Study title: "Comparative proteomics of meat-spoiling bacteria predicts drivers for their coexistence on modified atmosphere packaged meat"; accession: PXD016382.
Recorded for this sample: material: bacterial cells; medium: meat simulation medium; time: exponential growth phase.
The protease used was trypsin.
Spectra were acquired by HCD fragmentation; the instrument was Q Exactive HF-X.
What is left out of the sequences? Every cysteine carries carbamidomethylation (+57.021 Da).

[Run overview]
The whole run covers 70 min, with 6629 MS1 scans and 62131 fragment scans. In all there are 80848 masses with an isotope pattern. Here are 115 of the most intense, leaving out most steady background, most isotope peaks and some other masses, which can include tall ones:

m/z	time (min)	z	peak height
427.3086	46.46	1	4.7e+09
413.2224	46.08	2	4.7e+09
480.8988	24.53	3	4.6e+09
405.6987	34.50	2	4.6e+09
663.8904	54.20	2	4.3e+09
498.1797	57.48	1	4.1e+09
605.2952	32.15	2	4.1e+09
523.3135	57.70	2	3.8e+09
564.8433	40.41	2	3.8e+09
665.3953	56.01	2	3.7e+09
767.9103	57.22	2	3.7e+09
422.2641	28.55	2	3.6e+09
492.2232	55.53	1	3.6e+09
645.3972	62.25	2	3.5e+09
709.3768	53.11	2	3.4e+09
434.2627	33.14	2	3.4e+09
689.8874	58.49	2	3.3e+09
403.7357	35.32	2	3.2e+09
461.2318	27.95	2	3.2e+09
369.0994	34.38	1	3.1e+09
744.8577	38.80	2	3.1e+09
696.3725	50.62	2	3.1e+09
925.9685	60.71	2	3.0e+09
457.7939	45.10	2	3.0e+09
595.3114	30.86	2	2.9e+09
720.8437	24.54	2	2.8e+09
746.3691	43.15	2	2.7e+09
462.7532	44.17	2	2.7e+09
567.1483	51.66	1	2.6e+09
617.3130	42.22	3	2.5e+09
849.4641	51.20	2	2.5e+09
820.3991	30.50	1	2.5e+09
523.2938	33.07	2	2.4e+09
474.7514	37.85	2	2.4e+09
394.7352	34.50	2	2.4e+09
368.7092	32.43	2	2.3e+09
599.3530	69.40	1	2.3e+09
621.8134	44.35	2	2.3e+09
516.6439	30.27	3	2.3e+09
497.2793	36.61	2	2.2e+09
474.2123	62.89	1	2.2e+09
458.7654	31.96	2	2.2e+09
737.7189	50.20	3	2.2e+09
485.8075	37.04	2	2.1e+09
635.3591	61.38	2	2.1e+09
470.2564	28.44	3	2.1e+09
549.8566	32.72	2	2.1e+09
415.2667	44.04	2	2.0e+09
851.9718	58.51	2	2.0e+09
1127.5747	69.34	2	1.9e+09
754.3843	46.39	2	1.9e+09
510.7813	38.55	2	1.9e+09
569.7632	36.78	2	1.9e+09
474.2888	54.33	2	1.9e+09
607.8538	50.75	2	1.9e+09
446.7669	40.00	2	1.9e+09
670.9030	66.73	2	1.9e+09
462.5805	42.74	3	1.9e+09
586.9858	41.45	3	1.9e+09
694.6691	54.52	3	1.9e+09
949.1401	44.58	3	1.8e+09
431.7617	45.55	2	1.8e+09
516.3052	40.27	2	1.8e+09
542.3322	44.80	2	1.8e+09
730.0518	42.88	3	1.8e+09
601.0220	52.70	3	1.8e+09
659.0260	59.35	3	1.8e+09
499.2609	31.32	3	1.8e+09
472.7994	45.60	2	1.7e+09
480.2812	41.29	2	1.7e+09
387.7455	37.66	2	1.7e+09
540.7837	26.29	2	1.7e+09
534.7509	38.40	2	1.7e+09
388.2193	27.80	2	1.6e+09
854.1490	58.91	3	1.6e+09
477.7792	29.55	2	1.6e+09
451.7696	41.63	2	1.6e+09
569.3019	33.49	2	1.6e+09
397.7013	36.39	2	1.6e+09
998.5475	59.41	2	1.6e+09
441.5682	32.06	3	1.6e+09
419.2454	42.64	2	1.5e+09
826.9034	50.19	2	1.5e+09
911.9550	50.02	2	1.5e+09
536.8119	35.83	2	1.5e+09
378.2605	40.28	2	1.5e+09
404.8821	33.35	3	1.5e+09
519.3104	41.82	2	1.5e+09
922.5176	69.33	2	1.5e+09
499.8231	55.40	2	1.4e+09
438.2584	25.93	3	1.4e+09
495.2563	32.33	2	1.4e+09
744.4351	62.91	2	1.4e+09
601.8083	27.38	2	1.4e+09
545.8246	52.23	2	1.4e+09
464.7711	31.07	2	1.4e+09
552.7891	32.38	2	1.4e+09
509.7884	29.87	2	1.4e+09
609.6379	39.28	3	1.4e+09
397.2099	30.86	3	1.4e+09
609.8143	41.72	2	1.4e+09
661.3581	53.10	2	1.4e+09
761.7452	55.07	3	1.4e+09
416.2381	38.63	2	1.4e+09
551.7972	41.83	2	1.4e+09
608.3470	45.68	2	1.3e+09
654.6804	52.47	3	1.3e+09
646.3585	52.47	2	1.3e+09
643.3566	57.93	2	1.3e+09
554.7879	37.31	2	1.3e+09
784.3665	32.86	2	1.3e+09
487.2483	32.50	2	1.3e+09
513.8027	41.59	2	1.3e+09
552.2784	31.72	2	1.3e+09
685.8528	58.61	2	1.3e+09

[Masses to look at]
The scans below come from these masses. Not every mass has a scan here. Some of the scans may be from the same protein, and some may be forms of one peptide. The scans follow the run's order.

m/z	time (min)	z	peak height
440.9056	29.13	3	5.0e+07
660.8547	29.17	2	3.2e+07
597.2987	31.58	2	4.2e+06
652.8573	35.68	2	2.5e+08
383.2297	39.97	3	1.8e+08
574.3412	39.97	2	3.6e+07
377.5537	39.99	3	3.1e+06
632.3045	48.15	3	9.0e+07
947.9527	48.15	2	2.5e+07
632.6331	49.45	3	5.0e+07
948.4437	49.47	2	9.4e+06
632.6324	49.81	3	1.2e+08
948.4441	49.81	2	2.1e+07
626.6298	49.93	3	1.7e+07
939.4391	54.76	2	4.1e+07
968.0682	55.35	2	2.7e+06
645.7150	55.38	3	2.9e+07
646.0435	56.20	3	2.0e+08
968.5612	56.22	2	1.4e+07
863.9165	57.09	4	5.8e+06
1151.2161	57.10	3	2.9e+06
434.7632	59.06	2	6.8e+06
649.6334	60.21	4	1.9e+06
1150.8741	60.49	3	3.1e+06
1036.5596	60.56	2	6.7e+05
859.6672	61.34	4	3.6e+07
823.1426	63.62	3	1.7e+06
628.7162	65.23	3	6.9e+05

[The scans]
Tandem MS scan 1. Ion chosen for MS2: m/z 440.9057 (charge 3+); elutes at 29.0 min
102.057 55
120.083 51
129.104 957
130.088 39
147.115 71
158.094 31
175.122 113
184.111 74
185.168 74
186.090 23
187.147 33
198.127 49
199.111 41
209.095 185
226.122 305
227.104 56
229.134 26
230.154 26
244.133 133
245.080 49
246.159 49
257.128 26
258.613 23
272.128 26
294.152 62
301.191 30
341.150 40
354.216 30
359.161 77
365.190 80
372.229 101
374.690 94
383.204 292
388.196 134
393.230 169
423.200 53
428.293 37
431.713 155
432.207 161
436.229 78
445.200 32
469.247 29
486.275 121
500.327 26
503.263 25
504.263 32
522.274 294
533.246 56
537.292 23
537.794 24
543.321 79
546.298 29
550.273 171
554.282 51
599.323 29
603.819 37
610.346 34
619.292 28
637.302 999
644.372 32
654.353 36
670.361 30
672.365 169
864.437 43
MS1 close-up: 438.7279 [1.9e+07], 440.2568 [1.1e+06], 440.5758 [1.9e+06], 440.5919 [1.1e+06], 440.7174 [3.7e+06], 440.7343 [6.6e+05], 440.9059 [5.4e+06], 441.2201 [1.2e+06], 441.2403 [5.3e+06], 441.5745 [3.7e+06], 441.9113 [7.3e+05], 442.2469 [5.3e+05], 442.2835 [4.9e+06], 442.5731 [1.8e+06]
Assignments: y1-H2O at 129.104 | y5 at 550.273 | b6 at 672.365 | y5-CH4SO at 486.275 | y4-CH4SO at 372.229 | y3 at 365.190 | b5 at 543.321 | y4 at 436.229 | y1 at 147.115 | y2 at 294.152 | y5-NH3 at 533.246 | imm E at 102.057 | y1-NH3 at 130.088 | b4 at 428.293 | b6-H2O at 654.353 | a6 at 644.372 | y3-CH4SO at 301.191 | y2-CH4SO at 230.154
Proposed peptide: KVTVDEVNAAM(+15.99)K
Assignment confidence: 0.90
Alternative assignments: none in contention
Protein: Glyceraldehyde-3-phosphate dehydrogenase (gap, A0AAW9JVP1)

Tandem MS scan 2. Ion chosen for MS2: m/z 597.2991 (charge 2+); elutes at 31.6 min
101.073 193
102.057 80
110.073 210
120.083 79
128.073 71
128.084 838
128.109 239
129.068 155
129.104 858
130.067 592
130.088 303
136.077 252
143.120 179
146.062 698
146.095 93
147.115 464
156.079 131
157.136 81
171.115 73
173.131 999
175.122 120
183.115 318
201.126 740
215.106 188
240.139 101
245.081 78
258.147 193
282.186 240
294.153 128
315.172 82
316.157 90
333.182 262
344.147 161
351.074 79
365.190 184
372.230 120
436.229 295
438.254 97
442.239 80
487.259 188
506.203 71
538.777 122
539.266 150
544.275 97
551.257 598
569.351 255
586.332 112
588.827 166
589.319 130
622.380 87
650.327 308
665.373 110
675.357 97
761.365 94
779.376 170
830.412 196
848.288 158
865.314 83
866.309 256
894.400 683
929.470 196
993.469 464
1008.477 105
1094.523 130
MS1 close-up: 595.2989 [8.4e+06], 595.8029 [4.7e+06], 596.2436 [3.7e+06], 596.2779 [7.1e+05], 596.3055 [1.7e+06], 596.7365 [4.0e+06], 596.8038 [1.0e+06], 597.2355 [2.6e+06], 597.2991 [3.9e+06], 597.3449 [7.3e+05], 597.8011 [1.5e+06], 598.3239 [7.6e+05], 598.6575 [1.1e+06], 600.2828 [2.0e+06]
Relative to scan 1, this peptide measures about 127.11 Da lighter. Shared peaks include that scan's y1, y2, y3 and y4.
Assignments: a2 at 173.131 | y1-H2O at 129.104 | b2 at 201.126 | y8 at 894.400 | y5 at 551.257 | y1 at 147.115 | y9 at 993.469 | b2-H2O at 183.115 | y6 at 650.327 | y1-NH3 at 130.088 | y4 at 436.229 | b3-H2O at 282.186 | y9-CH4SO at 929.470 | y5-CH4SO at 487.259 | y3 at 365.190 | y7 at 779.376 | int(VDE) at 344.147 | y10 at 1094.523 | y2 at 294.153 | y4-CH4SO at 372.230 | y6-CH4SO at 586.332 | b5 at 544.275 | y7-H2O at 761.365 | int(TVD) at 316.157 | imm E at 102.057
Proposed peptide: VTVDEVN(+0.98)AAM(+15.99)K
Assignment confidence: 0.99
Alternative assignments: none in contention
Protein: Glyceraldehyde-3-phosphate dehydrogenase (gap, A0AAW9JVP1)

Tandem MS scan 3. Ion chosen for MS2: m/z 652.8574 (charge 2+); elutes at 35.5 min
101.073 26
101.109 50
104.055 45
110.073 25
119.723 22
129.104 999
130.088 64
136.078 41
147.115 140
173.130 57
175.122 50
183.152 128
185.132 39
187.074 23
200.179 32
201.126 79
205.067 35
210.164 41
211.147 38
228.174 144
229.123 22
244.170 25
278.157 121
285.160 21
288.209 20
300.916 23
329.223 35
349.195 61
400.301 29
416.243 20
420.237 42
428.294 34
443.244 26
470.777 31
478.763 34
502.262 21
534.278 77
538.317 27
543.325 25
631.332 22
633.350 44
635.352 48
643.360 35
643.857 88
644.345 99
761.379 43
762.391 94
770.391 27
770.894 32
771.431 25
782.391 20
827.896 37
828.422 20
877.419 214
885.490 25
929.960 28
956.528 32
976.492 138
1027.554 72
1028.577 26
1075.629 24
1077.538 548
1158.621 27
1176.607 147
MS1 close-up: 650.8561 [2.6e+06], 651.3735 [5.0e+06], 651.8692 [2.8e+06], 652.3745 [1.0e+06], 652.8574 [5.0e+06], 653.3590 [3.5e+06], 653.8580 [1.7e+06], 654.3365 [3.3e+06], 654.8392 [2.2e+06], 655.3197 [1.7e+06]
Relative to scan 1, the neutral mass is about 16.00 Da lighter. Recurring here: that scan's b4, b5 and y1. Moved by the same mass: scan 1's y2 to 278.157, y3 to 349.195, y4 to 420.237, y5 to 534.278.
Assignments: y1-H2O at 129.104 | y10 at 1077.538 | y8 at 877.419 | y11 at 1176.607 | b2 at 228.174 | y1 at 147.115 | y9 at 976.492 | y2 at 278.157 | p-NH3++ at 644.345 | y7 at 762.391 | p-H2O++ at 643.857 | int(VT) at 201.126 | y5 at 534.278 | b10 at 1027.554 | y1-NH3 at 130.088 | y3 at 349.195 | int(VT-CO) at 173.130 | a1 at 101.109 | imm M at 104.055 | y6 at 633.350 | y4 at 420.237 | b2-H2O at 210.164 | b2-NH3 at 211.147 | b3 at 329.223 | b9++ at 478.763 | b4 at 428.294 | b9 at 956.528 | a2 at 200.179 | a4 at 400.301 | b8++ at 443.244 | b5 at 543.325 | b7 at 771.431 | int(EV) at 229.123 | int(VNA) at 285.160
Proposed peptide: KVTVDEVNAAMK
Assignment confidence: 0.99
Alternative assignments: none in contention
Protein: Glyceraldehyde-3-phosphate dehydrogenase (gap, A0AAW9JVP1)

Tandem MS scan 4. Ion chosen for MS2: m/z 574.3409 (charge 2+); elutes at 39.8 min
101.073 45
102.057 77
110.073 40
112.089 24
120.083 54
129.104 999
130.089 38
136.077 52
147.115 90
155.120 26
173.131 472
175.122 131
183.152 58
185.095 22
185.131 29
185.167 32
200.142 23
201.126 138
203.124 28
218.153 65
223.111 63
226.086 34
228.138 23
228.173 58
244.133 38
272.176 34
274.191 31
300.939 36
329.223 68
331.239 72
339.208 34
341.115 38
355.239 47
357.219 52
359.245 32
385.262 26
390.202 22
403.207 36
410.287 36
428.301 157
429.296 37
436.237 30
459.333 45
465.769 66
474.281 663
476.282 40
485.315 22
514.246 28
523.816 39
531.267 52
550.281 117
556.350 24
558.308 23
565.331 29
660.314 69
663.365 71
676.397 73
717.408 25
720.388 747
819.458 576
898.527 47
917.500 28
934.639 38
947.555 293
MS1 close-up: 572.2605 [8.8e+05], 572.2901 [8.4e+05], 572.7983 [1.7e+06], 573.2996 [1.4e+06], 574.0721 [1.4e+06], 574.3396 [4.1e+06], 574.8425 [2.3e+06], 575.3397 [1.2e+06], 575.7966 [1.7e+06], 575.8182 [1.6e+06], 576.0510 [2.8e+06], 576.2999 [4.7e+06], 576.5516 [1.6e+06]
Assignments: y7 at 720.388 | y9++ at 474.281 | y8 at 819.458 | a2 at 173.131 | y9 at 947.555 | b2 at 201.126 | y1 at 175.122 | y5 at 550.281 | y6 at 663.365 | b3 at 329.223 | y9-NH3++ at 465.769 | int(VK) at 228.173 | imm F at 120.083 | b9-H2O at 898.527 | y10++ at 523.816 | y4 at 436.237 | p-H2O++ at 565.331 | imm R-NH3 at 112.089 | int(IN) at 228.138 | int(IN-CO) at 200.142 | b5 at 485.315
Proposed peptide: TVKVGINGFGR
Assignment confidence: 0.99
Alternative assignments: none in contention
Protein: Glyceraldehyde-3-phosphate dehydrogenase (gap, A0AAW9JVP1)

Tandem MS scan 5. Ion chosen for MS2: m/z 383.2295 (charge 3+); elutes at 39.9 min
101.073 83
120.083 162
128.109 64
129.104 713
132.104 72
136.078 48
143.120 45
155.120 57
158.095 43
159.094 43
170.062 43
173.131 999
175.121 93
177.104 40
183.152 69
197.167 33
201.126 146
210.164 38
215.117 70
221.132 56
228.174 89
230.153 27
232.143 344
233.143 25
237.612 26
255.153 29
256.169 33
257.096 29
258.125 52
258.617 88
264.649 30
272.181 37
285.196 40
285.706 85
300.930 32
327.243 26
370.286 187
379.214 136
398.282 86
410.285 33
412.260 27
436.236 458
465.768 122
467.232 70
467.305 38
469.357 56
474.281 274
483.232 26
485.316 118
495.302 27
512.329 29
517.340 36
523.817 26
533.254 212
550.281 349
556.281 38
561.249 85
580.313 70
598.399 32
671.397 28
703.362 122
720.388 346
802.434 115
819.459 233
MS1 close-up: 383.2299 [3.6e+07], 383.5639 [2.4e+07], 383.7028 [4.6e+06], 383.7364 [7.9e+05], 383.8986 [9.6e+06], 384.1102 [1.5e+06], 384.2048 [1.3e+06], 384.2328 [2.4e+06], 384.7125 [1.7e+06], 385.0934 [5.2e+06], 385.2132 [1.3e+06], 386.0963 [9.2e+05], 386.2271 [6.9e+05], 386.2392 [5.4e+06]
The same neutral mass as scan 4, at another charge and at about the same time. The peaks in common include that scan's b5, y1, y4, y5, y7, y8, y9++ and y10++.
Assignments: a2 at 173.131 | y4 at 436.236 | y5 at 550.281 | y7 at 720.388 | y2 at 232.143 | y9++ at 474.281 | y8 at 819.459 | y5-NH3 at 533.254 | imm F at 120.083 | b2 at 201.126 | y3 at 379.214 | y7-NH3 at 703.362 | y9-NH3++ at 465.768 | b5 at 485.316 | y8-NH3 at 802.434 | y1 at 175.121 | int(VK) at 228.174 | int(KVGI) at 398.282 | y2-NH3 at 215.117 | y1-NH3 at 158.095 | int(KVG) at 285.196 | b5-H2O at 467.305 | b4-H2O at 410.285 | b6 at 598.399 | y10++ at 523.817 | int(VKV) at 327.243
Proposed peptide: TVKVGINGFGR
Assignment confidence: 0.99
Alternative assignments: none in contention
Protein: Glyceraldehyde-3-phosphate dehydrogenase (gap, A0AAW9JVP1)

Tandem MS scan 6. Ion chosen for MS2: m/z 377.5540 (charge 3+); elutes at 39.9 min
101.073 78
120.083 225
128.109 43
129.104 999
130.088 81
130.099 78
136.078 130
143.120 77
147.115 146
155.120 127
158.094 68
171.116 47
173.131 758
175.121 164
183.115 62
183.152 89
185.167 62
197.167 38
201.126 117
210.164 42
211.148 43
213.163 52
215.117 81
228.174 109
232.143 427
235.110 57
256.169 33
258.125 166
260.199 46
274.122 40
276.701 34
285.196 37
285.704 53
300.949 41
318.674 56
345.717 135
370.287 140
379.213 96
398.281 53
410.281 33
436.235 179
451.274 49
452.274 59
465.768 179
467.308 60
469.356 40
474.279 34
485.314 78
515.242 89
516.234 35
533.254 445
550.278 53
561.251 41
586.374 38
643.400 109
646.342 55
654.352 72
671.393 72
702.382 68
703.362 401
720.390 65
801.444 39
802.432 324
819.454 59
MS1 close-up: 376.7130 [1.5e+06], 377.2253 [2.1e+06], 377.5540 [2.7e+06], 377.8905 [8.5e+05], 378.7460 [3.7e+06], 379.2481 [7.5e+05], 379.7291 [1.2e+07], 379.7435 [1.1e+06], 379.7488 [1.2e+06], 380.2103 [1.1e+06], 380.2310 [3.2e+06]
Assignments: none
Proposed peptide: no confident match

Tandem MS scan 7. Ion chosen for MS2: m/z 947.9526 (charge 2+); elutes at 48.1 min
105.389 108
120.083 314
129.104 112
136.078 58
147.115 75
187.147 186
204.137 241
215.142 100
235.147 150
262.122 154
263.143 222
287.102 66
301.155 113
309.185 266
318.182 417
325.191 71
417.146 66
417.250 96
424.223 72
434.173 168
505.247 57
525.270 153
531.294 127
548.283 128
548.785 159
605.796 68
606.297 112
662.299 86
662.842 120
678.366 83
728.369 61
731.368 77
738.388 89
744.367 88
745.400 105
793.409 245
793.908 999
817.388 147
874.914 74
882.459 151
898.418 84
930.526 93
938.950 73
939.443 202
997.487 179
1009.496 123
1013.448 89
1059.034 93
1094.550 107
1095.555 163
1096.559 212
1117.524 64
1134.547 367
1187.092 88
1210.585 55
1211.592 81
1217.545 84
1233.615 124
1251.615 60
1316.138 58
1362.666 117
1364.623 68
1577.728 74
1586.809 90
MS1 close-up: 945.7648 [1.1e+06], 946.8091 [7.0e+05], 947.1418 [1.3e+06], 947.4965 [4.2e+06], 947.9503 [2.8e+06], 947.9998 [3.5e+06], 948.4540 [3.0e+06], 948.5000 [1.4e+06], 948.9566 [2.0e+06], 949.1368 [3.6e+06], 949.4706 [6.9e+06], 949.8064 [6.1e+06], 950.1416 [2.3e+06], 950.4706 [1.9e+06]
Assignments: y3 at 318.182 | y10 at 1134.547 | imm F at 120.083 | y2 at 204.137 | p-NH3++ at 939.443 | y9 at 997.487 | b4 at 434.173 | b2 at 262.122 | y8 at 882.459 | y15++ at 817.388 | y5 at 531.294 | y11 at 1233.615 | y12 at 1362.666 | y3-NH3 at 301.155 | y1-H2O at 129.104 | y4 at 417.250 | b9 at 1013.448 | b8 at 898.418 | b11 at 1217.545 | y6 at 678.366 | y13++ at 731.368 | y1 at 147.115 | b14 at 1577.728 | p-H2O++ at 938.950 | b4-NH3 at 417.146 | int(NGD) at 287.102 | y10-NH3 at 1117.524
Proposed peptide: FNGDVEVHDGFFNVNGK
Assignment confidence: 0.99
Alternative assignments: none in contention
Protein: Glyceraldehyde-3-phosphate dehydrogenase (gap, A0AAW9JVP1)

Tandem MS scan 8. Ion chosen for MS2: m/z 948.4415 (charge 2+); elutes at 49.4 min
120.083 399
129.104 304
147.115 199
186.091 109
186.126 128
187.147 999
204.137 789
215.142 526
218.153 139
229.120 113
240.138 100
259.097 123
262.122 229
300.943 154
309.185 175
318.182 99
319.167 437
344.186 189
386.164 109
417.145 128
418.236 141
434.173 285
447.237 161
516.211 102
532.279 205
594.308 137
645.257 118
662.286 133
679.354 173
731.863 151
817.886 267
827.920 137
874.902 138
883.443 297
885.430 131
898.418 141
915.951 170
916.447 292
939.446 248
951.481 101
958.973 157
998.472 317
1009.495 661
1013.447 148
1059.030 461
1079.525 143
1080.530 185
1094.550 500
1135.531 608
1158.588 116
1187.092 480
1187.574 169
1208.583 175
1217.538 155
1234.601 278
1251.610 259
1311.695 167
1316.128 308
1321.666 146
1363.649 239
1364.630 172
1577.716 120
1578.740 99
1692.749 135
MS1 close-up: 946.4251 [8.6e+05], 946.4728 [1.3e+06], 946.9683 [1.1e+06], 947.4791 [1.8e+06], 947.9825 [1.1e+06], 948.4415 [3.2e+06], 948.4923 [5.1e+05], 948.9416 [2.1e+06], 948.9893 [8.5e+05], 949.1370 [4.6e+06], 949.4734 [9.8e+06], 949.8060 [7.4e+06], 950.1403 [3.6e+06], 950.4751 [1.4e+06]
Against scan 7, the neutral mass is about 0.98 Da heavier. Recurring here: that scan's b2, b4, b8, b9, b11, b14, y1 and y2. Moved by the same mass: that scan's y3 to 319.167, y4 to 418.236, y5 to 532.279, y6 to 679.354, y8 to 883.443.
Assignments: y2 at 204.137 | y10 at 1135.531 | y3 at 319.167 | imm F at 120.083 | y9 at 998.472 | y1-H2O at 129.104 | y8 at 883.443 | b4 at 434.173 | y11 at 1234.601 | y15++ at 817.886 | p-H2O++ at 939.446 | y12 at 1363.649 | b2 at 262.122 | y5 at 532.279 | y1 at 147.115 | y6 at 679.354 | b11 at 1217.538 | y13++ at 731.863 | b9 at 1013.447 | b8 at 898.418 | y4 at 418.236 | y16++ at 874.902 | b15 at 1692.749 | b6 at 662.286 | b4-NH3 at 417.145 | y2-H2O at 186.126 | b14 at 1577.716 | b6-NH3 at 645.257 | int(VE) at 229.120 | b5-NH3 at 516.211
Proposed peptide: FNGDVEVHDGFFNVN(+0.98)GK
Assignment confidence: 0.99
Alternative assignments: none in contention
Protein: Glyceraldehyde-3-phosphate dehydrogenase (gap, A0AAW9JVP1)

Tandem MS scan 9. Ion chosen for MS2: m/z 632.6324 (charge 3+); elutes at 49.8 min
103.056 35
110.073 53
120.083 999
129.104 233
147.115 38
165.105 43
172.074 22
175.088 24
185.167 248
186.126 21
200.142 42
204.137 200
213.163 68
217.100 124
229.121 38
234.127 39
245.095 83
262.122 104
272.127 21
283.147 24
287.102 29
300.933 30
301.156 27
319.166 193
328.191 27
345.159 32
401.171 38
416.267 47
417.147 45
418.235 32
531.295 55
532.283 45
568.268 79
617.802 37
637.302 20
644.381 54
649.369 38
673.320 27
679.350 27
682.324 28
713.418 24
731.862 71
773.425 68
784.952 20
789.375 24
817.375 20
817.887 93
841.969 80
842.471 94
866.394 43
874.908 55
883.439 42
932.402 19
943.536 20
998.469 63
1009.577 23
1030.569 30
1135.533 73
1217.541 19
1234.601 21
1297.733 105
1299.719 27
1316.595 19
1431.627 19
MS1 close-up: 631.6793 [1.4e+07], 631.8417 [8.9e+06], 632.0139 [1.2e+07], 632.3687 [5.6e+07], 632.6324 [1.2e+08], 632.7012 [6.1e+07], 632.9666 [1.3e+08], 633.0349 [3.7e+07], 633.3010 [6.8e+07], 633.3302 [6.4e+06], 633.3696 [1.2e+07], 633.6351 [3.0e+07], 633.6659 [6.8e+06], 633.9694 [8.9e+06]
Same neutral mass as scan 8, in a different charge state and at about the same time. Recurring here: that scan's y6, y8, y9, y10, y11, y13++, y15++ and y16++.
Assignments: imm F at 120.083 | y1-H2O at 129.104 | y2 at 204.137 | y3 at 319.166 | b2 at 262.122 | y15++ at 817.887 | b2-NH3 at 245.095 | y10++ at 568.268 | y10 at 1135.533 | y13++ at 731.862 | y9 at 998.469 | y16++ at 874.908 | imm H at 110.073 | y5 at 532.283 | b4-NH3 at 417.147 | y8 at 883.439 | a2 at 234.127 | int(GDVE) at 401.171 | y1 at 147.115 | int(VE) at 229.121 | y11++ at 617.802 | y4 at 418.235 | int(NGD) at 287.102 | y12++ at 682.324 | y6 at 679.350 | y3-H2O at 301.156 | y12-H2O++ at 673.320 | int(VEV) at 328.191 | y14++ at 789.375 | int(NG) at 172.074 | int(GDV) at 272.127 | y11 at 1234.601 | y2-H2O at 186.126 | b11 at 1217.541
Proposed peptide: FNGDVEVHDGFFNVN(+0.98)GK
Assignment confidence: 0.99
Alternative assignments: none in contention
Protein: Glyceraldehyde-3-phosphate dehydrogenase (gap, A0AAW9JVP1)

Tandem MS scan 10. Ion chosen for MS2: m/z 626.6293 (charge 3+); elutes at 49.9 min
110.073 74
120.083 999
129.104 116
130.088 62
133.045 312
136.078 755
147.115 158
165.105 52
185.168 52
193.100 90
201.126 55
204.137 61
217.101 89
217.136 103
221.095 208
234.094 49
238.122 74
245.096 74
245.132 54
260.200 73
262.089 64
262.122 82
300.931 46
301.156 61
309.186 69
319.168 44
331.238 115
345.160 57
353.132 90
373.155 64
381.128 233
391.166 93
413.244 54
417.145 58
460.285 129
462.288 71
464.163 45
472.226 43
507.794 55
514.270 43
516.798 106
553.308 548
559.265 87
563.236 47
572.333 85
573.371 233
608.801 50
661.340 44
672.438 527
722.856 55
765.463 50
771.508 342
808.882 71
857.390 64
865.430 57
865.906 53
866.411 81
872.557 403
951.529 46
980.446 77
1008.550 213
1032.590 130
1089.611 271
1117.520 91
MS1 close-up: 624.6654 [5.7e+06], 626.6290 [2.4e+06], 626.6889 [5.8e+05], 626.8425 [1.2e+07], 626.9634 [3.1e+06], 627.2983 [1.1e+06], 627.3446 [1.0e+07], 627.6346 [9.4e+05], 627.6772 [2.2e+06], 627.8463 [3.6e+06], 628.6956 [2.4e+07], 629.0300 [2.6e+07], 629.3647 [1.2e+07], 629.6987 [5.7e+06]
Against scan 7, this peptide measures about 17.02 Da lighter. Shared peaks include scan 7's b2, y1 and y2. Moved by the same mass: that scan's y3 to 301.156, y5 to 514.270, y6 to 661.340, y8 to 865.430, y10 to 1117.520.
Assignments: imm F at 120.083 | y1 at 147.115 | y1-H2O at 129.104 | y10 at 1117.520 | y10++ at 559.265 | b2 at 262.122 | y16++ M+1 at 866.411 | imm H at 110.073 | b2-NH3 at 245.096 | y15++ at 808.882 | y16-NH3++ at 857.390 | y1-NH3 at 130.088 | y2 at 204.137 | y3 at 301.156 | b4-NH3 at 417.145 | y8 at 865.430 | y13++ at 722.856 | y16++ at 865.906 | y11++ at 608.801 | y6 at 661.340 | y5 at 514.270
Proposed peptide: FNGDVEVHDGFFNVN(-17.03)GK
Assignment confidence: 0.55
Alternative assignments: FNGDVEVHDGFFN(-17.03)VNGK - 0.20; none of these - 0.25
These differ only in where the modification sits.
Protein: Glyceraldehyde-3-phosphate dehydrogenase (gap, A0AAW9JVP1), if the peptide is right

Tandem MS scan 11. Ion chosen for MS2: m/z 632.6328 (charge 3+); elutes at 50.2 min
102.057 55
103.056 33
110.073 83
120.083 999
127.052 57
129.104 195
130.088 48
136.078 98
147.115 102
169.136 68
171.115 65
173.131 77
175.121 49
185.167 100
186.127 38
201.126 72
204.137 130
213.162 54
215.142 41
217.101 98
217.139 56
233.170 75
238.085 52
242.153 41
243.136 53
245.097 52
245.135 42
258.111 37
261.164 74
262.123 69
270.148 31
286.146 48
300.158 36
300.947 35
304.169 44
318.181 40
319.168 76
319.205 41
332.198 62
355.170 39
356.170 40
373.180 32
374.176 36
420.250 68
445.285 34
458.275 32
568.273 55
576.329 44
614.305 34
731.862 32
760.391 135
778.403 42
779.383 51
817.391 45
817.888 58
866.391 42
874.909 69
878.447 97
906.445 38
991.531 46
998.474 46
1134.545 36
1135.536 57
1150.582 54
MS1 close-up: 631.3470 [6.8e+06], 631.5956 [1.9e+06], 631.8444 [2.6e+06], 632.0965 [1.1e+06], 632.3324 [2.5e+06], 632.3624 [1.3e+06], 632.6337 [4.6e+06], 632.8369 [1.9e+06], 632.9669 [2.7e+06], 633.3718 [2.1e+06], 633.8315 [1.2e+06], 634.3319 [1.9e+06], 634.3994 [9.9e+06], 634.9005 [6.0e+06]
The same precursor as scan 9 and at about the same time. Recurring here: that scan's y2, y3, y9, y10, y10++, y13++, y15++ and y16++.
Assignments: imm F at 120.083 | y1-H2O at 129.104 | y2 at 204.137 | y1 at 147.115 | imm H at 110.073 | y3 at 319.168 | y16++ at 874.909 | b2 at 262.123 | y15++ at 817.888 | y10 at 1135.536 | imm E at 102.057 | y10++ at 568.273 | b2-NH3 at 245.097 | y1-NH3 at 130.088 | y9 at 998.474 | b16-H2O++ at 866.391 | y2-H2O at 186.127 | y13++ at 731.862
Proposed peptide: FNGDVEVHDGFFNVN(+0.98)GK
Assignment confidence: 0.85
Alternative assignments: none of these - 0.15
Protein: Glyceraldehyde-3-phosphate dehydrogenase (gap, A0AAW9JVP1)

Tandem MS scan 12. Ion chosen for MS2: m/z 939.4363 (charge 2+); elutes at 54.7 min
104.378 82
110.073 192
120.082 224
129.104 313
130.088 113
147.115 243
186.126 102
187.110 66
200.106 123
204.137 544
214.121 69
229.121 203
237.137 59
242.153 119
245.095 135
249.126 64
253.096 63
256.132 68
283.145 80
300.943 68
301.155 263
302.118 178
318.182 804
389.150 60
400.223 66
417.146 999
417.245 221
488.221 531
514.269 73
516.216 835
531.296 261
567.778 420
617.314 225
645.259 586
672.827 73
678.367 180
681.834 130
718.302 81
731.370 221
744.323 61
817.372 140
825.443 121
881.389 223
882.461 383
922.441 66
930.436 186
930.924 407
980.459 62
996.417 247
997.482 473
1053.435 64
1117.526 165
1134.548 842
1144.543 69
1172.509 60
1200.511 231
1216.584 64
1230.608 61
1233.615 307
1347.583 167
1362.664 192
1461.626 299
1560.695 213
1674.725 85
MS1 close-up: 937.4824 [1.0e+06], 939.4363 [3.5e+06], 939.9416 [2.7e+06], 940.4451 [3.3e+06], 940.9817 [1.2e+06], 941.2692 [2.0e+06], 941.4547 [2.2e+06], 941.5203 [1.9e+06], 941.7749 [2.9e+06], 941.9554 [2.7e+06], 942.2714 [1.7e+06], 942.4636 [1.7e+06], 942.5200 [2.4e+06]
Compared with scan 7, the neutral mass is about 17.03 Da lighter. Recurring here: scan 7's y5, y6, y8, y9, y10, y11, y12 and y13++. Moved by the same mass: that scan's b2 to 245.095, b4 to 417.146, b8 to 881.389, b9 to 996.417, b11 to 1200.511.
Assignments: b4 at 417.146 | y10 at 1134.548 | b5 at 516.216 | y3 at 318.182 | b6 at 645.259 | y2 at 204.137 | a5 at 488.221 | y9 at 997.482 | y10++ at 567.778 | p-NH3++ at 930.924 | y8 at 882.461 | y1-H2O at 129.104 | y11 at 1233.615 | b13 at 1461.626 | y3-NH3 at 301.155 | y5 at 531.296 | b9 at 996.417 | y1 at 147.115 | b11 at 1200.511 | y11++ at 617.314 | imm F at 120.082 | b8 at 881.389 | y13++ at 731.370 | b14 at 1560.695 | int(VE) at 229.121 | y12 at 1362.664 | imm H at 110.073 | p-H2O++ at 930.436 | y6 at 678.367 | b3 at 302.118 | b12 at 1347.583 | y10-NH3 at 1117.526 | b2 at 245.095 | y12++ at 681.834 | y7 at 825.443 | y1-NH3 at 130.088 | y2-H2O at 186.126 | y5-NH3 at 514.269 | y12-H2O++ at 672.827 | int(NV) at 214.121 | y2-NH3 at 187.110 | y4-NH3 at 400.223 | b10 at 1053.435 | y11-NH3 at 1216.584 | int(HD) at 253.096 | y9-NH3 at 980.459 | b7 at 744.323 | a4 at 389.150 | a11 at 1172.509 | int(VH) at 237.137
Proposed peptide: FN(-17.03)GDVEVHDGFFNVNGK
Assignment confidence: 0.75
Alternative assignments: none of these - 0.25
Protein: Glyceraldehyde-3-phosphate dehydrogenase (gap, A0AAW9JVP1), if the peptide is right

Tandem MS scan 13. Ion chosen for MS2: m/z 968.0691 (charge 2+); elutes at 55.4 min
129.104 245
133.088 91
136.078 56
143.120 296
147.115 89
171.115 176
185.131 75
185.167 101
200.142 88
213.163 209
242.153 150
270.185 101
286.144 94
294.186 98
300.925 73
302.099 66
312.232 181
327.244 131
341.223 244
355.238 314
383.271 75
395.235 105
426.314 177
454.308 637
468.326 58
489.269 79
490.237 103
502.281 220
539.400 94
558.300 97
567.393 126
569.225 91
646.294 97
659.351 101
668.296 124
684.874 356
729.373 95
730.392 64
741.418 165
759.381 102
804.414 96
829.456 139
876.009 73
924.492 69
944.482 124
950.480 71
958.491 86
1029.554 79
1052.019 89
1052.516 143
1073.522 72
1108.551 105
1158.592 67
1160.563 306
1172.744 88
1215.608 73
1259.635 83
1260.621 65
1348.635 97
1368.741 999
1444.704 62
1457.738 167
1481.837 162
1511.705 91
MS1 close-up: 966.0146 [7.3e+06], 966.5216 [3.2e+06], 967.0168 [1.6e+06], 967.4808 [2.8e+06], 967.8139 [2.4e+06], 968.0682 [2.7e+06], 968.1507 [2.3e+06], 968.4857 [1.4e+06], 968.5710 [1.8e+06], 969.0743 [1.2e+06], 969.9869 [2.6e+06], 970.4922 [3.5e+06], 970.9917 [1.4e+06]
Assignments: y13 at 1368.741 | b5 at 454.308 | y13++ at 684.874 | b4 at 355.238 | y5 at 502.281 | a5 at 426.314 | y14++ at 741.418 | y14 at 1481.837 | b3 at 242.153 | a4 at 327.244 | b6 at 567.393 | int(GLV) at 270.185 | a6 at 539.400 | int(LDG) at 286.144 | y10 at 1029.554 | b2 at 185.131 | int(IGLV) at 383.271 | y17++ at 876.009 | y7 at 730.392
Proposed peptide: AIGLVIPELNGKLDGAAQR
Assignment confidence: 0.90
Alternative assignments: none in contention
Protein: Glyceraldehyde-3-phosphate dehydrogenase (gap, A0AAW9JVP1)
Another precursor seems to contribute: LVVLYDSNDISLDGPTSK (2+), giving y1 at 147.115 | b2 at 213.163 | b3 at 312.232 | y5 at 489.269 | y8 at 804.414 | y13 at 1348.635 | y14 at 1511.705

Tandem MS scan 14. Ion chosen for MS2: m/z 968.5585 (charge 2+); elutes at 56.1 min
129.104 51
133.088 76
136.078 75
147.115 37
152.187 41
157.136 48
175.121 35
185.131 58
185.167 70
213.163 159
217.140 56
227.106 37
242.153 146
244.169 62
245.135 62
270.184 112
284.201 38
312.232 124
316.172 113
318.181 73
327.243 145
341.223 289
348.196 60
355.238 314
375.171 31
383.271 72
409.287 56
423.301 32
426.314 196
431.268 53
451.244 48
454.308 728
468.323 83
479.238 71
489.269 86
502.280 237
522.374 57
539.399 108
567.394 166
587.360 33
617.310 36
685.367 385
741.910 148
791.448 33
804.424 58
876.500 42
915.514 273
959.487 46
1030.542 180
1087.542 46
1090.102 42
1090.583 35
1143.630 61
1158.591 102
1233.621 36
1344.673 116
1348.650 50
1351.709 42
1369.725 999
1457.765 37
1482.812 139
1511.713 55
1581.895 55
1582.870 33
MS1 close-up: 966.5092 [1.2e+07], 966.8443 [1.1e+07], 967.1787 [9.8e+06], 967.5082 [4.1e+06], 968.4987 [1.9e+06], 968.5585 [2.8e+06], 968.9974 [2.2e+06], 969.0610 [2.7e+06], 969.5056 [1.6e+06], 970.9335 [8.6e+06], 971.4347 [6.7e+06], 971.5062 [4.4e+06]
Compared with scan 13, this peptide measures about 0.98 Da heavier. Shared peaks include scan 13's b2, b3, b4, b5, b6 and y5. Moved by the same mass, divided by the ion's charge: that scan's y10 to 1030.542, y13 to 1369.725, y13++ to 685.367, y14 to 1482.812, y14++ to 741.910.
Assignments: y13 at 1369.725 | b5 at 454.308 | y13++ at 685.367 | b4 at 355.238 | y9 at 915.514 | y5 at 502.280 | a5 at 426.314 | y10 at 1030.542 | b6 at 567.394 | int(LV) at 213.163 | y14++ at 741.910 | b3 at 242.153 | a4 at 327.243 | y14 at 1482.812 | int(GLV) at 270.184 | a6 at 539.399 | int(IGLV) at 383.271 | int(LV-CO) at 185.167 | y11 at 1143.630 | b2 at 185.131 | y15 at 1581.895 | a2 at 157.136 | y17++ at 876.500 | y13-H2O at 1351.709 | int(IGL) at 284.201 | int(PE) at 227.106 | y6 at 617.310 | y1 at 175.121 | y15++ at 791.448 | int(LVIP) at 423.301
Proposed peptide: AIGLVIPELN(+0.98)GKLDGAAQR
Assignment confidence: 0.99
Alternative assignments: none in contention
Protein: Glyceraldehyde-3-phosphate dehydrogenase (gap, A0AAW9JVP1)

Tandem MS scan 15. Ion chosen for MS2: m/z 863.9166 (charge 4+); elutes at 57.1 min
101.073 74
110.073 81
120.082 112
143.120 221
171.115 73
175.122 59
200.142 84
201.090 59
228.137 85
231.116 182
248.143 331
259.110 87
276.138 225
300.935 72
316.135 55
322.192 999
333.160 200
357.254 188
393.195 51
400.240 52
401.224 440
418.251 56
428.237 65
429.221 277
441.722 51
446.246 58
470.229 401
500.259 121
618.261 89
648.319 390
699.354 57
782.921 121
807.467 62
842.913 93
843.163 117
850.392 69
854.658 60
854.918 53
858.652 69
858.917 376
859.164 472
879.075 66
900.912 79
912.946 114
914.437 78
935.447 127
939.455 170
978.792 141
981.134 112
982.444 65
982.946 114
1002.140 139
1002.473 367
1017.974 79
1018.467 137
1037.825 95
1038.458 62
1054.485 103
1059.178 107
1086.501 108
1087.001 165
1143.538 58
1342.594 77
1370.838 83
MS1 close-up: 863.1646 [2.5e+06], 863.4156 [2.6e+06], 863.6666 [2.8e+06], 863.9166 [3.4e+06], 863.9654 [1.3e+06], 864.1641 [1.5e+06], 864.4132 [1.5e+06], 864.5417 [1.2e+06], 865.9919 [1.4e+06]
Assignments: y2 at 322.192 | p-NH3++++ at 859.164 | y9++ at 470.229 | y6 at 648.319 | p-H2O++++ at 858.917 | y28+++ M+1 at 1002.473 | b4-H2O at 429.221 | y5++ at 276.138 | y9 at 939.455 | y20++ M+1 at 1087.001 | y28+++ at 1002.140 | b19-NH3++ M+1 at 1018.467 | y26+++ at 935.447 | b5-H2O at 500.259 | y18++ M+1 at 982.946 | imm F at 120.082 | y20++ at 1086.501 | y10 at 1054.485 | b2-H2O at 259.110 | imm H at 110.073 | b19-NH3++ at 1017.974 | y17++ at 900.912 | imm Q at 101.073 | y16++ at 850.392 | y18++ at 982.444 | y1 at 175.122 | b3-H2O at 316.135 | y8++ at 441.722 | y7++ at 393.195
Proposed peptide: EFGIAEGLM(+15.99)TTIHAYTGDQMTLDGPHPGGDFR isolated at M+2
Assignment confidence: 0.90
Alternative assignments: none in contention
Protein: Glyceraldehyde-3-phosphate dehydrogenase (gap, A0AAW9JVP1)

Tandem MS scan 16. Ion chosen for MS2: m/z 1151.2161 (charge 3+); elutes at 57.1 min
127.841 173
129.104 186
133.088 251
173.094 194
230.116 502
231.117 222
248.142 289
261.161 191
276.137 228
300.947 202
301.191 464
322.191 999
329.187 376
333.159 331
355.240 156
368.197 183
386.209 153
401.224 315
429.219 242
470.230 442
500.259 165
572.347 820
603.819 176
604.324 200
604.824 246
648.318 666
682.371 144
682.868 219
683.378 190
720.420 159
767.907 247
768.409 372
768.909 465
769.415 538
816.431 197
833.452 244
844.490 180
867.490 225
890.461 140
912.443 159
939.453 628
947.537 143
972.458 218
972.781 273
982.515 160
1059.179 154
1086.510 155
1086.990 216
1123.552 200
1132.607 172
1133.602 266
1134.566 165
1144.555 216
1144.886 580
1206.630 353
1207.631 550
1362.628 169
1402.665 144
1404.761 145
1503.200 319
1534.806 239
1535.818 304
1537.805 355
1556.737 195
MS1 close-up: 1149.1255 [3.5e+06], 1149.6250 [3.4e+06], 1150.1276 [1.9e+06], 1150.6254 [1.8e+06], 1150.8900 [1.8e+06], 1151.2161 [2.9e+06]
Assignments: y2 at 322.191 | y6 at 648.318 | y9 at 939.453 | p-H2O+++ at 1144.886 | y9++ at 470.230 | b4-H2O at 429.219 | y5++ at 276.137 | b5-H2O at 500.259 | y20++ at 1086.510 | y26++ at 1402.665
Proposed peptide: EFGIAEGLM(+15.99)TTIHAYTGDQMTLDGPHPGGDFR isolated at M+1
Assignment confidence: 0.55
Alternative assignments: none of these - 0.45
Protein: Glyceraldehyde-3-phosphate dehydrogenase (gap, A0AAW9JVP1), if the peptide is right

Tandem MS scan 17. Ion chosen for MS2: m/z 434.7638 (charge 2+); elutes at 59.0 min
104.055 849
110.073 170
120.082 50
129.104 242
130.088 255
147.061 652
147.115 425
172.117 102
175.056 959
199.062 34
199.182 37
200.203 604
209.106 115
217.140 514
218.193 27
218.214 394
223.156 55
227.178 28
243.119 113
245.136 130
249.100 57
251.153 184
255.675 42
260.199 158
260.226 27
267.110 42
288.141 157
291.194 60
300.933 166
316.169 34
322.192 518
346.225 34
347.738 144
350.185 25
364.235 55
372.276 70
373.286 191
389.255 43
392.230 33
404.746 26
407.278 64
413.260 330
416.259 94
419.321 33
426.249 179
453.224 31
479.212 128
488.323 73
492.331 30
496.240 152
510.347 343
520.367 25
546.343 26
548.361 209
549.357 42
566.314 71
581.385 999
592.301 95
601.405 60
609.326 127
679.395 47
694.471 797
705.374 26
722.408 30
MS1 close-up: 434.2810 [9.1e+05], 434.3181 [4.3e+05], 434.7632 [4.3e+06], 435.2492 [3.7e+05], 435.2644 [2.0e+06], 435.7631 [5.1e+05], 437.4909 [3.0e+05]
Assignments: y5 at 581.385 | b1 at 175.056 | imm M at 104.055 | y6 at 694.471 | a1 at 147.061 | int(LAH) at 322.192 | y1 at 147.115 | y4 at 510.347 | y1-NH3 at 130.088 | y1-H2O at 129.104 | y3 at 373.286 | int(HL) at 251.153 | p-NH3++ at 426.249 | imm H at 110.073 | y2 at 260.199 | b2 at 288.141 | b4 at 496.240 | y6++ at 347.738 | b5 at 609.326 | int(AH) at 209.106 | y5++ at 291.194 | int(HL-CO) at 223.156 | y4++ at 255.675 | int(LL-CO) at 199.182 | b6 at 722.408 | int(LL) at 227.178
Proposed peptide: (+43.01)-MLAHLLK
Assignment confidence: 0.90
Alternative assignments: none in contention
Protein: Glyceraldehyde-3-phosphate dehydrogenase (gap, A0AAW9JVP1)

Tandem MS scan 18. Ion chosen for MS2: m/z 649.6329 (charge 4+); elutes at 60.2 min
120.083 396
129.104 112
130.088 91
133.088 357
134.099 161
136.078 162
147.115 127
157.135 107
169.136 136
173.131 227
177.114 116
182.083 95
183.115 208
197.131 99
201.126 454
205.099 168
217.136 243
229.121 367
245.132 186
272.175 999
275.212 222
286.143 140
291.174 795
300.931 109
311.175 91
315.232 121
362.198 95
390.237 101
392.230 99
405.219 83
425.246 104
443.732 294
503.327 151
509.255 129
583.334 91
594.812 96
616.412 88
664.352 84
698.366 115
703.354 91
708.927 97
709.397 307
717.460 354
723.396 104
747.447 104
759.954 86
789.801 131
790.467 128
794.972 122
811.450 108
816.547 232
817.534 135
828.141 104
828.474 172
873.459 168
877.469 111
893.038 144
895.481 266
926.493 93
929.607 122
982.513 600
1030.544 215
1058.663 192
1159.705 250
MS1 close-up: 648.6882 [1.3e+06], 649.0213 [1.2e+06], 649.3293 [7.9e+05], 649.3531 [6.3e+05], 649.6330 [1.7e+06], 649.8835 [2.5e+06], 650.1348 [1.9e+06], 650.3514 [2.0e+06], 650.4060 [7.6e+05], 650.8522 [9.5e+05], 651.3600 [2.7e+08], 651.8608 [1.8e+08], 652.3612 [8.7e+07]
Assignments: a2 at 201.126 | b2 at 229.121 | y6 at 717.460 | y10 at 1159.705 | y2 at 275.212 | y9 at 1058.663 | y24+++ M+1 at 828.474 | y4 at 503.327 | y17++ at 893.038 | b3 at 286.143 | y23+++ at 789.801 | y1 at 147.115 | y15++ at 794.972 | y8 at 929.607 | y1-H2O at 129.104 | b8 at 811.450 | y24+++ at 828.141 | y3 at 390.237 | y13++ at 708.927 | y1-NH3 at 130.088 | y5 at 616.412
Proposed peptide: LDGAAQRVPVATGSLTELVTILDKK
Assignment confidence: 0.99
Alternative assignments: none in contention
Protein: Glyceraldehyde-3-phosphate dehydrogenase (gap, A0AAW9JVP1)

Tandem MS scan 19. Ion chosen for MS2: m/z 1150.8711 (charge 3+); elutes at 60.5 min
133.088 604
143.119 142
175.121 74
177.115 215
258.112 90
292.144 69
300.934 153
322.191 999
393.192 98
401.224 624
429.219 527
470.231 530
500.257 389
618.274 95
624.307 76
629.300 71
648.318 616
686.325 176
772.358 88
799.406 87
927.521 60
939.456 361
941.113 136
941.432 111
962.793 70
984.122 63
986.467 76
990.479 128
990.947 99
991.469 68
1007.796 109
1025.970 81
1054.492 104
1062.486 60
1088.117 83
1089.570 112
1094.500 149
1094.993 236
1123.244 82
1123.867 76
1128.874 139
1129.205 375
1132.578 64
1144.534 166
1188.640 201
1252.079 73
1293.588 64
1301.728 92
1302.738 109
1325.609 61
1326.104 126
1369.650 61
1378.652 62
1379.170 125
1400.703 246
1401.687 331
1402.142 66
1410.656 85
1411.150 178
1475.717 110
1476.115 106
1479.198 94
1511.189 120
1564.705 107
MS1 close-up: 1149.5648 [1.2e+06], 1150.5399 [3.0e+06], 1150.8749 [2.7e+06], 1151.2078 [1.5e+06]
Assignments: y2 at 322.191 | y6 at 648.318 | y9++ at 470.231 | b4-H2O at 429.219 | b5-H2O at 500.257 | y9 at 939.456 | b13 at 1400.703 | y20++ M+1 at 1094.993 | b7-H2O at 686.325 | y20++ at 1094.500 | y10 at 1054.492 | y7++ at 393.192 | b28++ at 1479.198 | int(AEG) at 258.112 | y14++ at 772.358 | b8-H2O at 799.406 | y19++ at 1025.970 | y1 at 175.121 | y23++ at 1252.079 | b6-H2O at 629.300 | int(GPH) at 292.144 | b26++ at 1402.142 | y20-CH4SO++ at 1062.486
Proposed peptide: EFGIAEGLMTTIHAYTGDQM(+15.99)TLDGPHPGGDFR
Assignment confidence: 0.90
Alternative assignments: none in contention
Protein: Glyceraldehyde-3-phosphate dehydrogenase (gap, A0AAW9JVP1)

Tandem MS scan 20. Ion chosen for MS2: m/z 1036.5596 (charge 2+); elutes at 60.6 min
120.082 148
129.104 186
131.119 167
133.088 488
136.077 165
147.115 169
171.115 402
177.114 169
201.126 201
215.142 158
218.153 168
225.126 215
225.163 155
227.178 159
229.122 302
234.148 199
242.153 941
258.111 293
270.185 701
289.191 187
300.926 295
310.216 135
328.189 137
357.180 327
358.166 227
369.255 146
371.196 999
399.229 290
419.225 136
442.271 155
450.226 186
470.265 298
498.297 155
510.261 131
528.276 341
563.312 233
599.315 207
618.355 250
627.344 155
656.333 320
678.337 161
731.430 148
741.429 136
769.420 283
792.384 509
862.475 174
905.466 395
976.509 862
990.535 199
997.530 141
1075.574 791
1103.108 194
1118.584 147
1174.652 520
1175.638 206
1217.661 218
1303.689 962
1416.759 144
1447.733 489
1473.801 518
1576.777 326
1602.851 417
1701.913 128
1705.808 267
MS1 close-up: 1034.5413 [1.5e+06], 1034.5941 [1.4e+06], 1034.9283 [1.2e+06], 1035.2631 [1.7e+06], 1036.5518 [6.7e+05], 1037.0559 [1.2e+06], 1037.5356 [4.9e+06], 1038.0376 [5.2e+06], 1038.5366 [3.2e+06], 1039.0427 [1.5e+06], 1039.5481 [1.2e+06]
Assignments: b3 at 371.196 | y12 at 1303.689 | b2 at 242.153 | y9 at 976.509 | y10 at 1075.574 | int(VVA) at 270.185 | y11 at 1174.652 | y14 at 1473.801 | y7 at 792.384 | y15 at 1602.851 | int(GI) at 171.115 | y8 at 905.466 | int(QEV) at 357.180 | b6 at 656.333 | int(EV) at 229.122 | b4 at 470.265 | int(QE) at 258.111 | int(VEGI) at 399.229 | b7 at 769.420 | y5 at 563.312 | int(EVE) at 358.166 | b2-NH3 at 225.126 | b5 at 599.315 | int(EV-CO) at 201.126 | y2 at 234.148 | y1-H2O at 129.104 | y4 at 450.226 | y1 at 147.115 | y6 at 678.337 | int(LT) at 215.142 | a4 at 442.271 | b9 at 997.530 | int(EVV) at 328.189 | a7 at 741.429 | y16 at 1701.913
Proposed peptide: IQEVEGIEVVAINDLTDSK
Assignment confidence: 0.99
Alternative assignments: none in contention
Protein: Glyceraldehyde-3-phosphate dehydrogenase (gap, A0AAW9JVP1)

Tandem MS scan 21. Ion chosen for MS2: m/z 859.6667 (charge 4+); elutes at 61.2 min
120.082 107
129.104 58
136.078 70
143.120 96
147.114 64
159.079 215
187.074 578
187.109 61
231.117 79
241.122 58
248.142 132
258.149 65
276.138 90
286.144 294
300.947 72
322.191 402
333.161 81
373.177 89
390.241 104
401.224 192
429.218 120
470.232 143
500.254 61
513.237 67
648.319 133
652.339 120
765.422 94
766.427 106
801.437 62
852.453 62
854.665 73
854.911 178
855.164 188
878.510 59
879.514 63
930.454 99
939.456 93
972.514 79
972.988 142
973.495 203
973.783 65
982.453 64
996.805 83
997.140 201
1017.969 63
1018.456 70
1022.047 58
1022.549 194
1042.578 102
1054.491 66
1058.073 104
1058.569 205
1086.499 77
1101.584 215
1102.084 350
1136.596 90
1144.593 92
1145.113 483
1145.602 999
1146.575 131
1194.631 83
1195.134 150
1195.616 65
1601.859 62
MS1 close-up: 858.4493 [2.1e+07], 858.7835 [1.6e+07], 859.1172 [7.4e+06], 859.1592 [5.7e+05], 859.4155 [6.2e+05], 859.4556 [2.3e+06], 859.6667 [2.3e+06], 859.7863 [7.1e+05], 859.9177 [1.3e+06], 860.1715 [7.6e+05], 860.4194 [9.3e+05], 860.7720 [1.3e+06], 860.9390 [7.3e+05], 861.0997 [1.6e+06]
Assignments: y2 at 322.191 | int(LDG) at 286.144 | y28+++ M+1 at 997.140 | p-NH3++++ at 855.164 | p-H2O++++ at 854.911 | y9++ at 470.232 | y6 at 648.319 | b4-H2O at 429.218 | imm F at 120.082 | b9-H2O at 930.454 | y9 at 939.456 | y5++ at 276.138 | y28+++ at 996.805 | y20++ at 1086.499 | imm Y at 136.078 | y10 at 1054.491 | y18++ at 982.453 | y19++ at 1017.969 | b5-H2O at 500.254
Proposed peptide: EFGIAEGLMTTIHAYTGDQMTLDGPHPGGDFR isolated at M+1
Assignment confidence: 0.90
Alternative assignments: none in contention
Protein: Glyceraldehyde-3-phosphate dehydrogenase (gap, A0AAW9JVP1)

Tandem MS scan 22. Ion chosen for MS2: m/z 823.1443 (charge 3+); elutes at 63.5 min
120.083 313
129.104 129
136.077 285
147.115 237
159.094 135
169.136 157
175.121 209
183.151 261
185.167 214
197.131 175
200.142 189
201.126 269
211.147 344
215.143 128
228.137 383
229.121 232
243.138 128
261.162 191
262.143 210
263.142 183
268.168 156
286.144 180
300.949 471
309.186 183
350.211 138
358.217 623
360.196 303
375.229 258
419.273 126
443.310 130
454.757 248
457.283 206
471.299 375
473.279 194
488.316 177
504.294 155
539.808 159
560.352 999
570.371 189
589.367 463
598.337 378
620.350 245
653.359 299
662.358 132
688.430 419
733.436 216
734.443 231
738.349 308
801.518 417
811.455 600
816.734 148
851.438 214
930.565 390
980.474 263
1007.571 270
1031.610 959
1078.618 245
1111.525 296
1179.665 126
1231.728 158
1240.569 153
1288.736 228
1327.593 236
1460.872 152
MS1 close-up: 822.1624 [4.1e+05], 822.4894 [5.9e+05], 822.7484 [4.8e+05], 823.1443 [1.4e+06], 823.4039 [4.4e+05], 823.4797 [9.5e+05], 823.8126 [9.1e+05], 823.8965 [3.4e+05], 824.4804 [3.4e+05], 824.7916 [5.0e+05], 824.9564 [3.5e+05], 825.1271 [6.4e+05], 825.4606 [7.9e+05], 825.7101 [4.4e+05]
Against scan 18, this peptide measures about 128.09 Da lighter. Shared peaks include scan 18's b2, b3, b8 and y1. Moved by the same mass: that scan's y3 to 262.143 (y2 here), y4 to 375.229 (y3 here), y5 to 488.316 (y4 here), y6 to 589.367 (y5 here), y8 to 801.518 (y7 here).
Assignments: y9 at 1031.610 | b8 at 811.455 | y5 at 589.367 | y6 at 688.430 | y7 at 801.518 | y8 at 930.565 | b14-H2O++ at 653.359 | b10 at 1007.571 | a2 at 201.126 | y3 at 375.229 | b9++ at 454.757 | b11 at 1078.618 | y1 at 147.115 | b2 at 229.121 | y12 at 1288.736 | y2 at 262.143 | b3 at 286.144 | y4 at 488.316 | b11++ at 539.808 | y11 at 1231.728 | int(PVA) at 268.168 | b10++ at 504.294 | b14++ at 662.358 | y1-H2O at 129.104 | b12 at 1179.665
Proposed peptide: LDGAAQRVPVATGSLTELVTILDK
Assignment confidence: 0.99
Alternative assignments: none in contention
Protein: Glyceraldehyde-3-phosphate dehydrogenase (gap, A0AAW9JVP1)

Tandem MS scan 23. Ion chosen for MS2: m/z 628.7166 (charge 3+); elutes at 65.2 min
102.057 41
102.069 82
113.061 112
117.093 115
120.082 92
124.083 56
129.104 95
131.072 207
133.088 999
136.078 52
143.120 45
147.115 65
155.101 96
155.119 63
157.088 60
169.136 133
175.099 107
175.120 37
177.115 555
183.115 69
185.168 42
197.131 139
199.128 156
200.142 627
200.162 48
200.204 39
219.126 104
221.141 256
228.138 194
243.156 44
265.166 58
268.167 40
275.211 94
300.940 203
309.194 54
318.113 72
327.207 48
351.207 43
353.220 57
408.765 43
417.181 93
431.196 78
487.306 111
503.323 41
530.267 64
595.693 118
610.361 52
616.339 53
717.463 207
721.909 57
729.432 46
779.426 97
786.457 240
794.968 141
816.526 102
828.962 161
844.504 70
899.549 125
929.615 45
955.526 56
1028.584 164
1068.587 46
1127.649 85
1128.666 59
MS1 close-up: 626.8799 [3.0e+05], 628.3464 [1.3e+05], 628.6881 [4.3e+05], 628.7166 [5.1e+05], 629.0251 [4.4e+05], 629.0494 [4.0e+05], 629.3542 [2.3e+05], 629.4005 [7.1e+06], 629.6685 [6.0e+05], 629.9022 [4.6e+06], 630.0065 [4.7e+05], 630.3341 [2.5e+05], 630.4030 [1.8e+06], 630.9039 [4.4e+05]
Relative to scan 18, the neutral mass is about 711.37 Da lighter. Shared peaks include that scan's y1, y2, y4, y6, y8 and y15++.
Assignments: y15-NH3++ at 786.457 | y6 at 717.463 | y15++ at 794.968 | b2 at 197.131 | a2 at 169.136 | y17+++ at 595.693 | y7 at 816.526 | y1-H2O at 129.104 | y2 at 275.211 | y16++ at 844.504 | y1 at 147.115 | b10 at 955.526 | b11 at 1068.587 | y8 at 929.615 | y4-H2O++ at 243.156 | y7++ at 408.765 | imm E at 102.057 | y4 at 503.323
Proposed peptide: VPVATGSLTELVTILDKK
Assignment confidence: 0.90
Alternative assignments: none in contention
Protein: Glyceraldehyde-3-phosphate dehydrogenase (gap, A0AAW9JVP1)

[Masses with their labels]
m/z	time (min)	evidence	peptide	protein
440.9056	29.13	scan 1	KVTVDEVNAAM(+15.99)K	gap
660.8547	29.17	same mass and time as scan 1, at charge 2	KVTVDEVNAAM(+15.99)K	gap
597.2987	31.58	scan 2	VTVDEVN(+0.98)AAM(+15.99)K	gap
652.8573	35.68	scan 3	KVTVDEVNAAMK	gap
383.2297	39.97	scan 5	TVKVGINGFGR	gap
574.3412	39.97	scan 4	TVKVGINGFGR	gap
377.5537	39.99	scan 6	unknown	-
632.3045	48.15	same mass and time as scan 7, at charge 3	FNGDVEVHDGFFNVNGK	gap
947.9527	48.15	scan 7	FNGDVEVHDGFFNVNGK	gap
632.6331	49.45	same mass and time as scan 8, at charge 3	FNGDVEVHDGFFNVN(+0.98)GK	gap
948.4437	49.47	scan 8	FNGDVEVHDGFFNVN(+0.98)GK	gap
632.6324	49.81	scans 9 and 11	FNGDVEVHDGFFNVN(+0.98)GK	gap
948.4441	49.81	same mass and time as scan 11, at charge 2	FNGDVEVHDGFFNVN(+0.98)GK	gap
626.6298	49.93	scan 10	FNGDVEVHDGFFNVN(-17.03)GK (uncertain)	gap, if the peptide is right
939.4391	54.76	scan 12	FN(-17.03)GDVEVHDGFFNVNGK (uncertain)	gap, if the peptide is right
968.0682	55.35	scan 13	AIGLVIPELNGKLDGAAQR	gap
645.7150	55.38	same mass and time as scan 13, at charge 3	AIGLVIPELNGKLDGAAQR	gap
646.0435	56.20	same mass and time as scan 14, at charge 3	AIGLVIPELN(+0.98)GKLDGAAQR	gap
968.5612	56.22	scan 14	AIGLVIPELN(+0.98)GKLDGAAQR	gap
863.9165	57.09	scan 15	EFGIAEGLM(+15.99)TTIHAYTGDQMTLDGPHPGGDFR isolated at M+2	gap
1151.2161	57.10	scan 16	EFGIAEGLM(+15.99)TTIHAYTGDQMTLDGPHPGGDFR isolated at M+1 (uncertain)	gap, if the peptide is right
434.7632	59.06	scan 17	(+43.01)-MLAHLLK	gap
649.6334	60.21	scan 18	LDGAAQRVPVATGSLTELVTILDKK	gap
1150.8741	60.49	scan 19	EFGIAEGLMTTIHAYTGDQM(+15.99)TLDGPHPGGDFR	gap
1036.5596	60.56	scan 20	IQEVEGIEVVAINDLTDSK	gap
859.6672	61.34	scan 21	EFGIAEGLMTTIHAYTGDQMTLDGPHPGGDFR isolated at M+1	gap
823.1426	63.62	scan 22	LDGAAQRVPVATGSLTELVTILDK	gap
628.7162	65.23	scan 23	VPVATGSLTELVTILDKK	gap

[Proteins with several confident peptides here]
- Scans 1, 2, 3, 4, 5, 7, 8, 9, 11, 13, 14, 15, 17, 18, 19, 20, 21, 22 and 23: 11 peptides of Glyceraldehyde-3-phosphate dehydrogenase (gap, A0AAW9JVP1). These scans cover residues 2-12, 21-46, 54-70, 166-197 and 216-263 of its 335 residues. Scans 10, 12 and 16 may belong here too.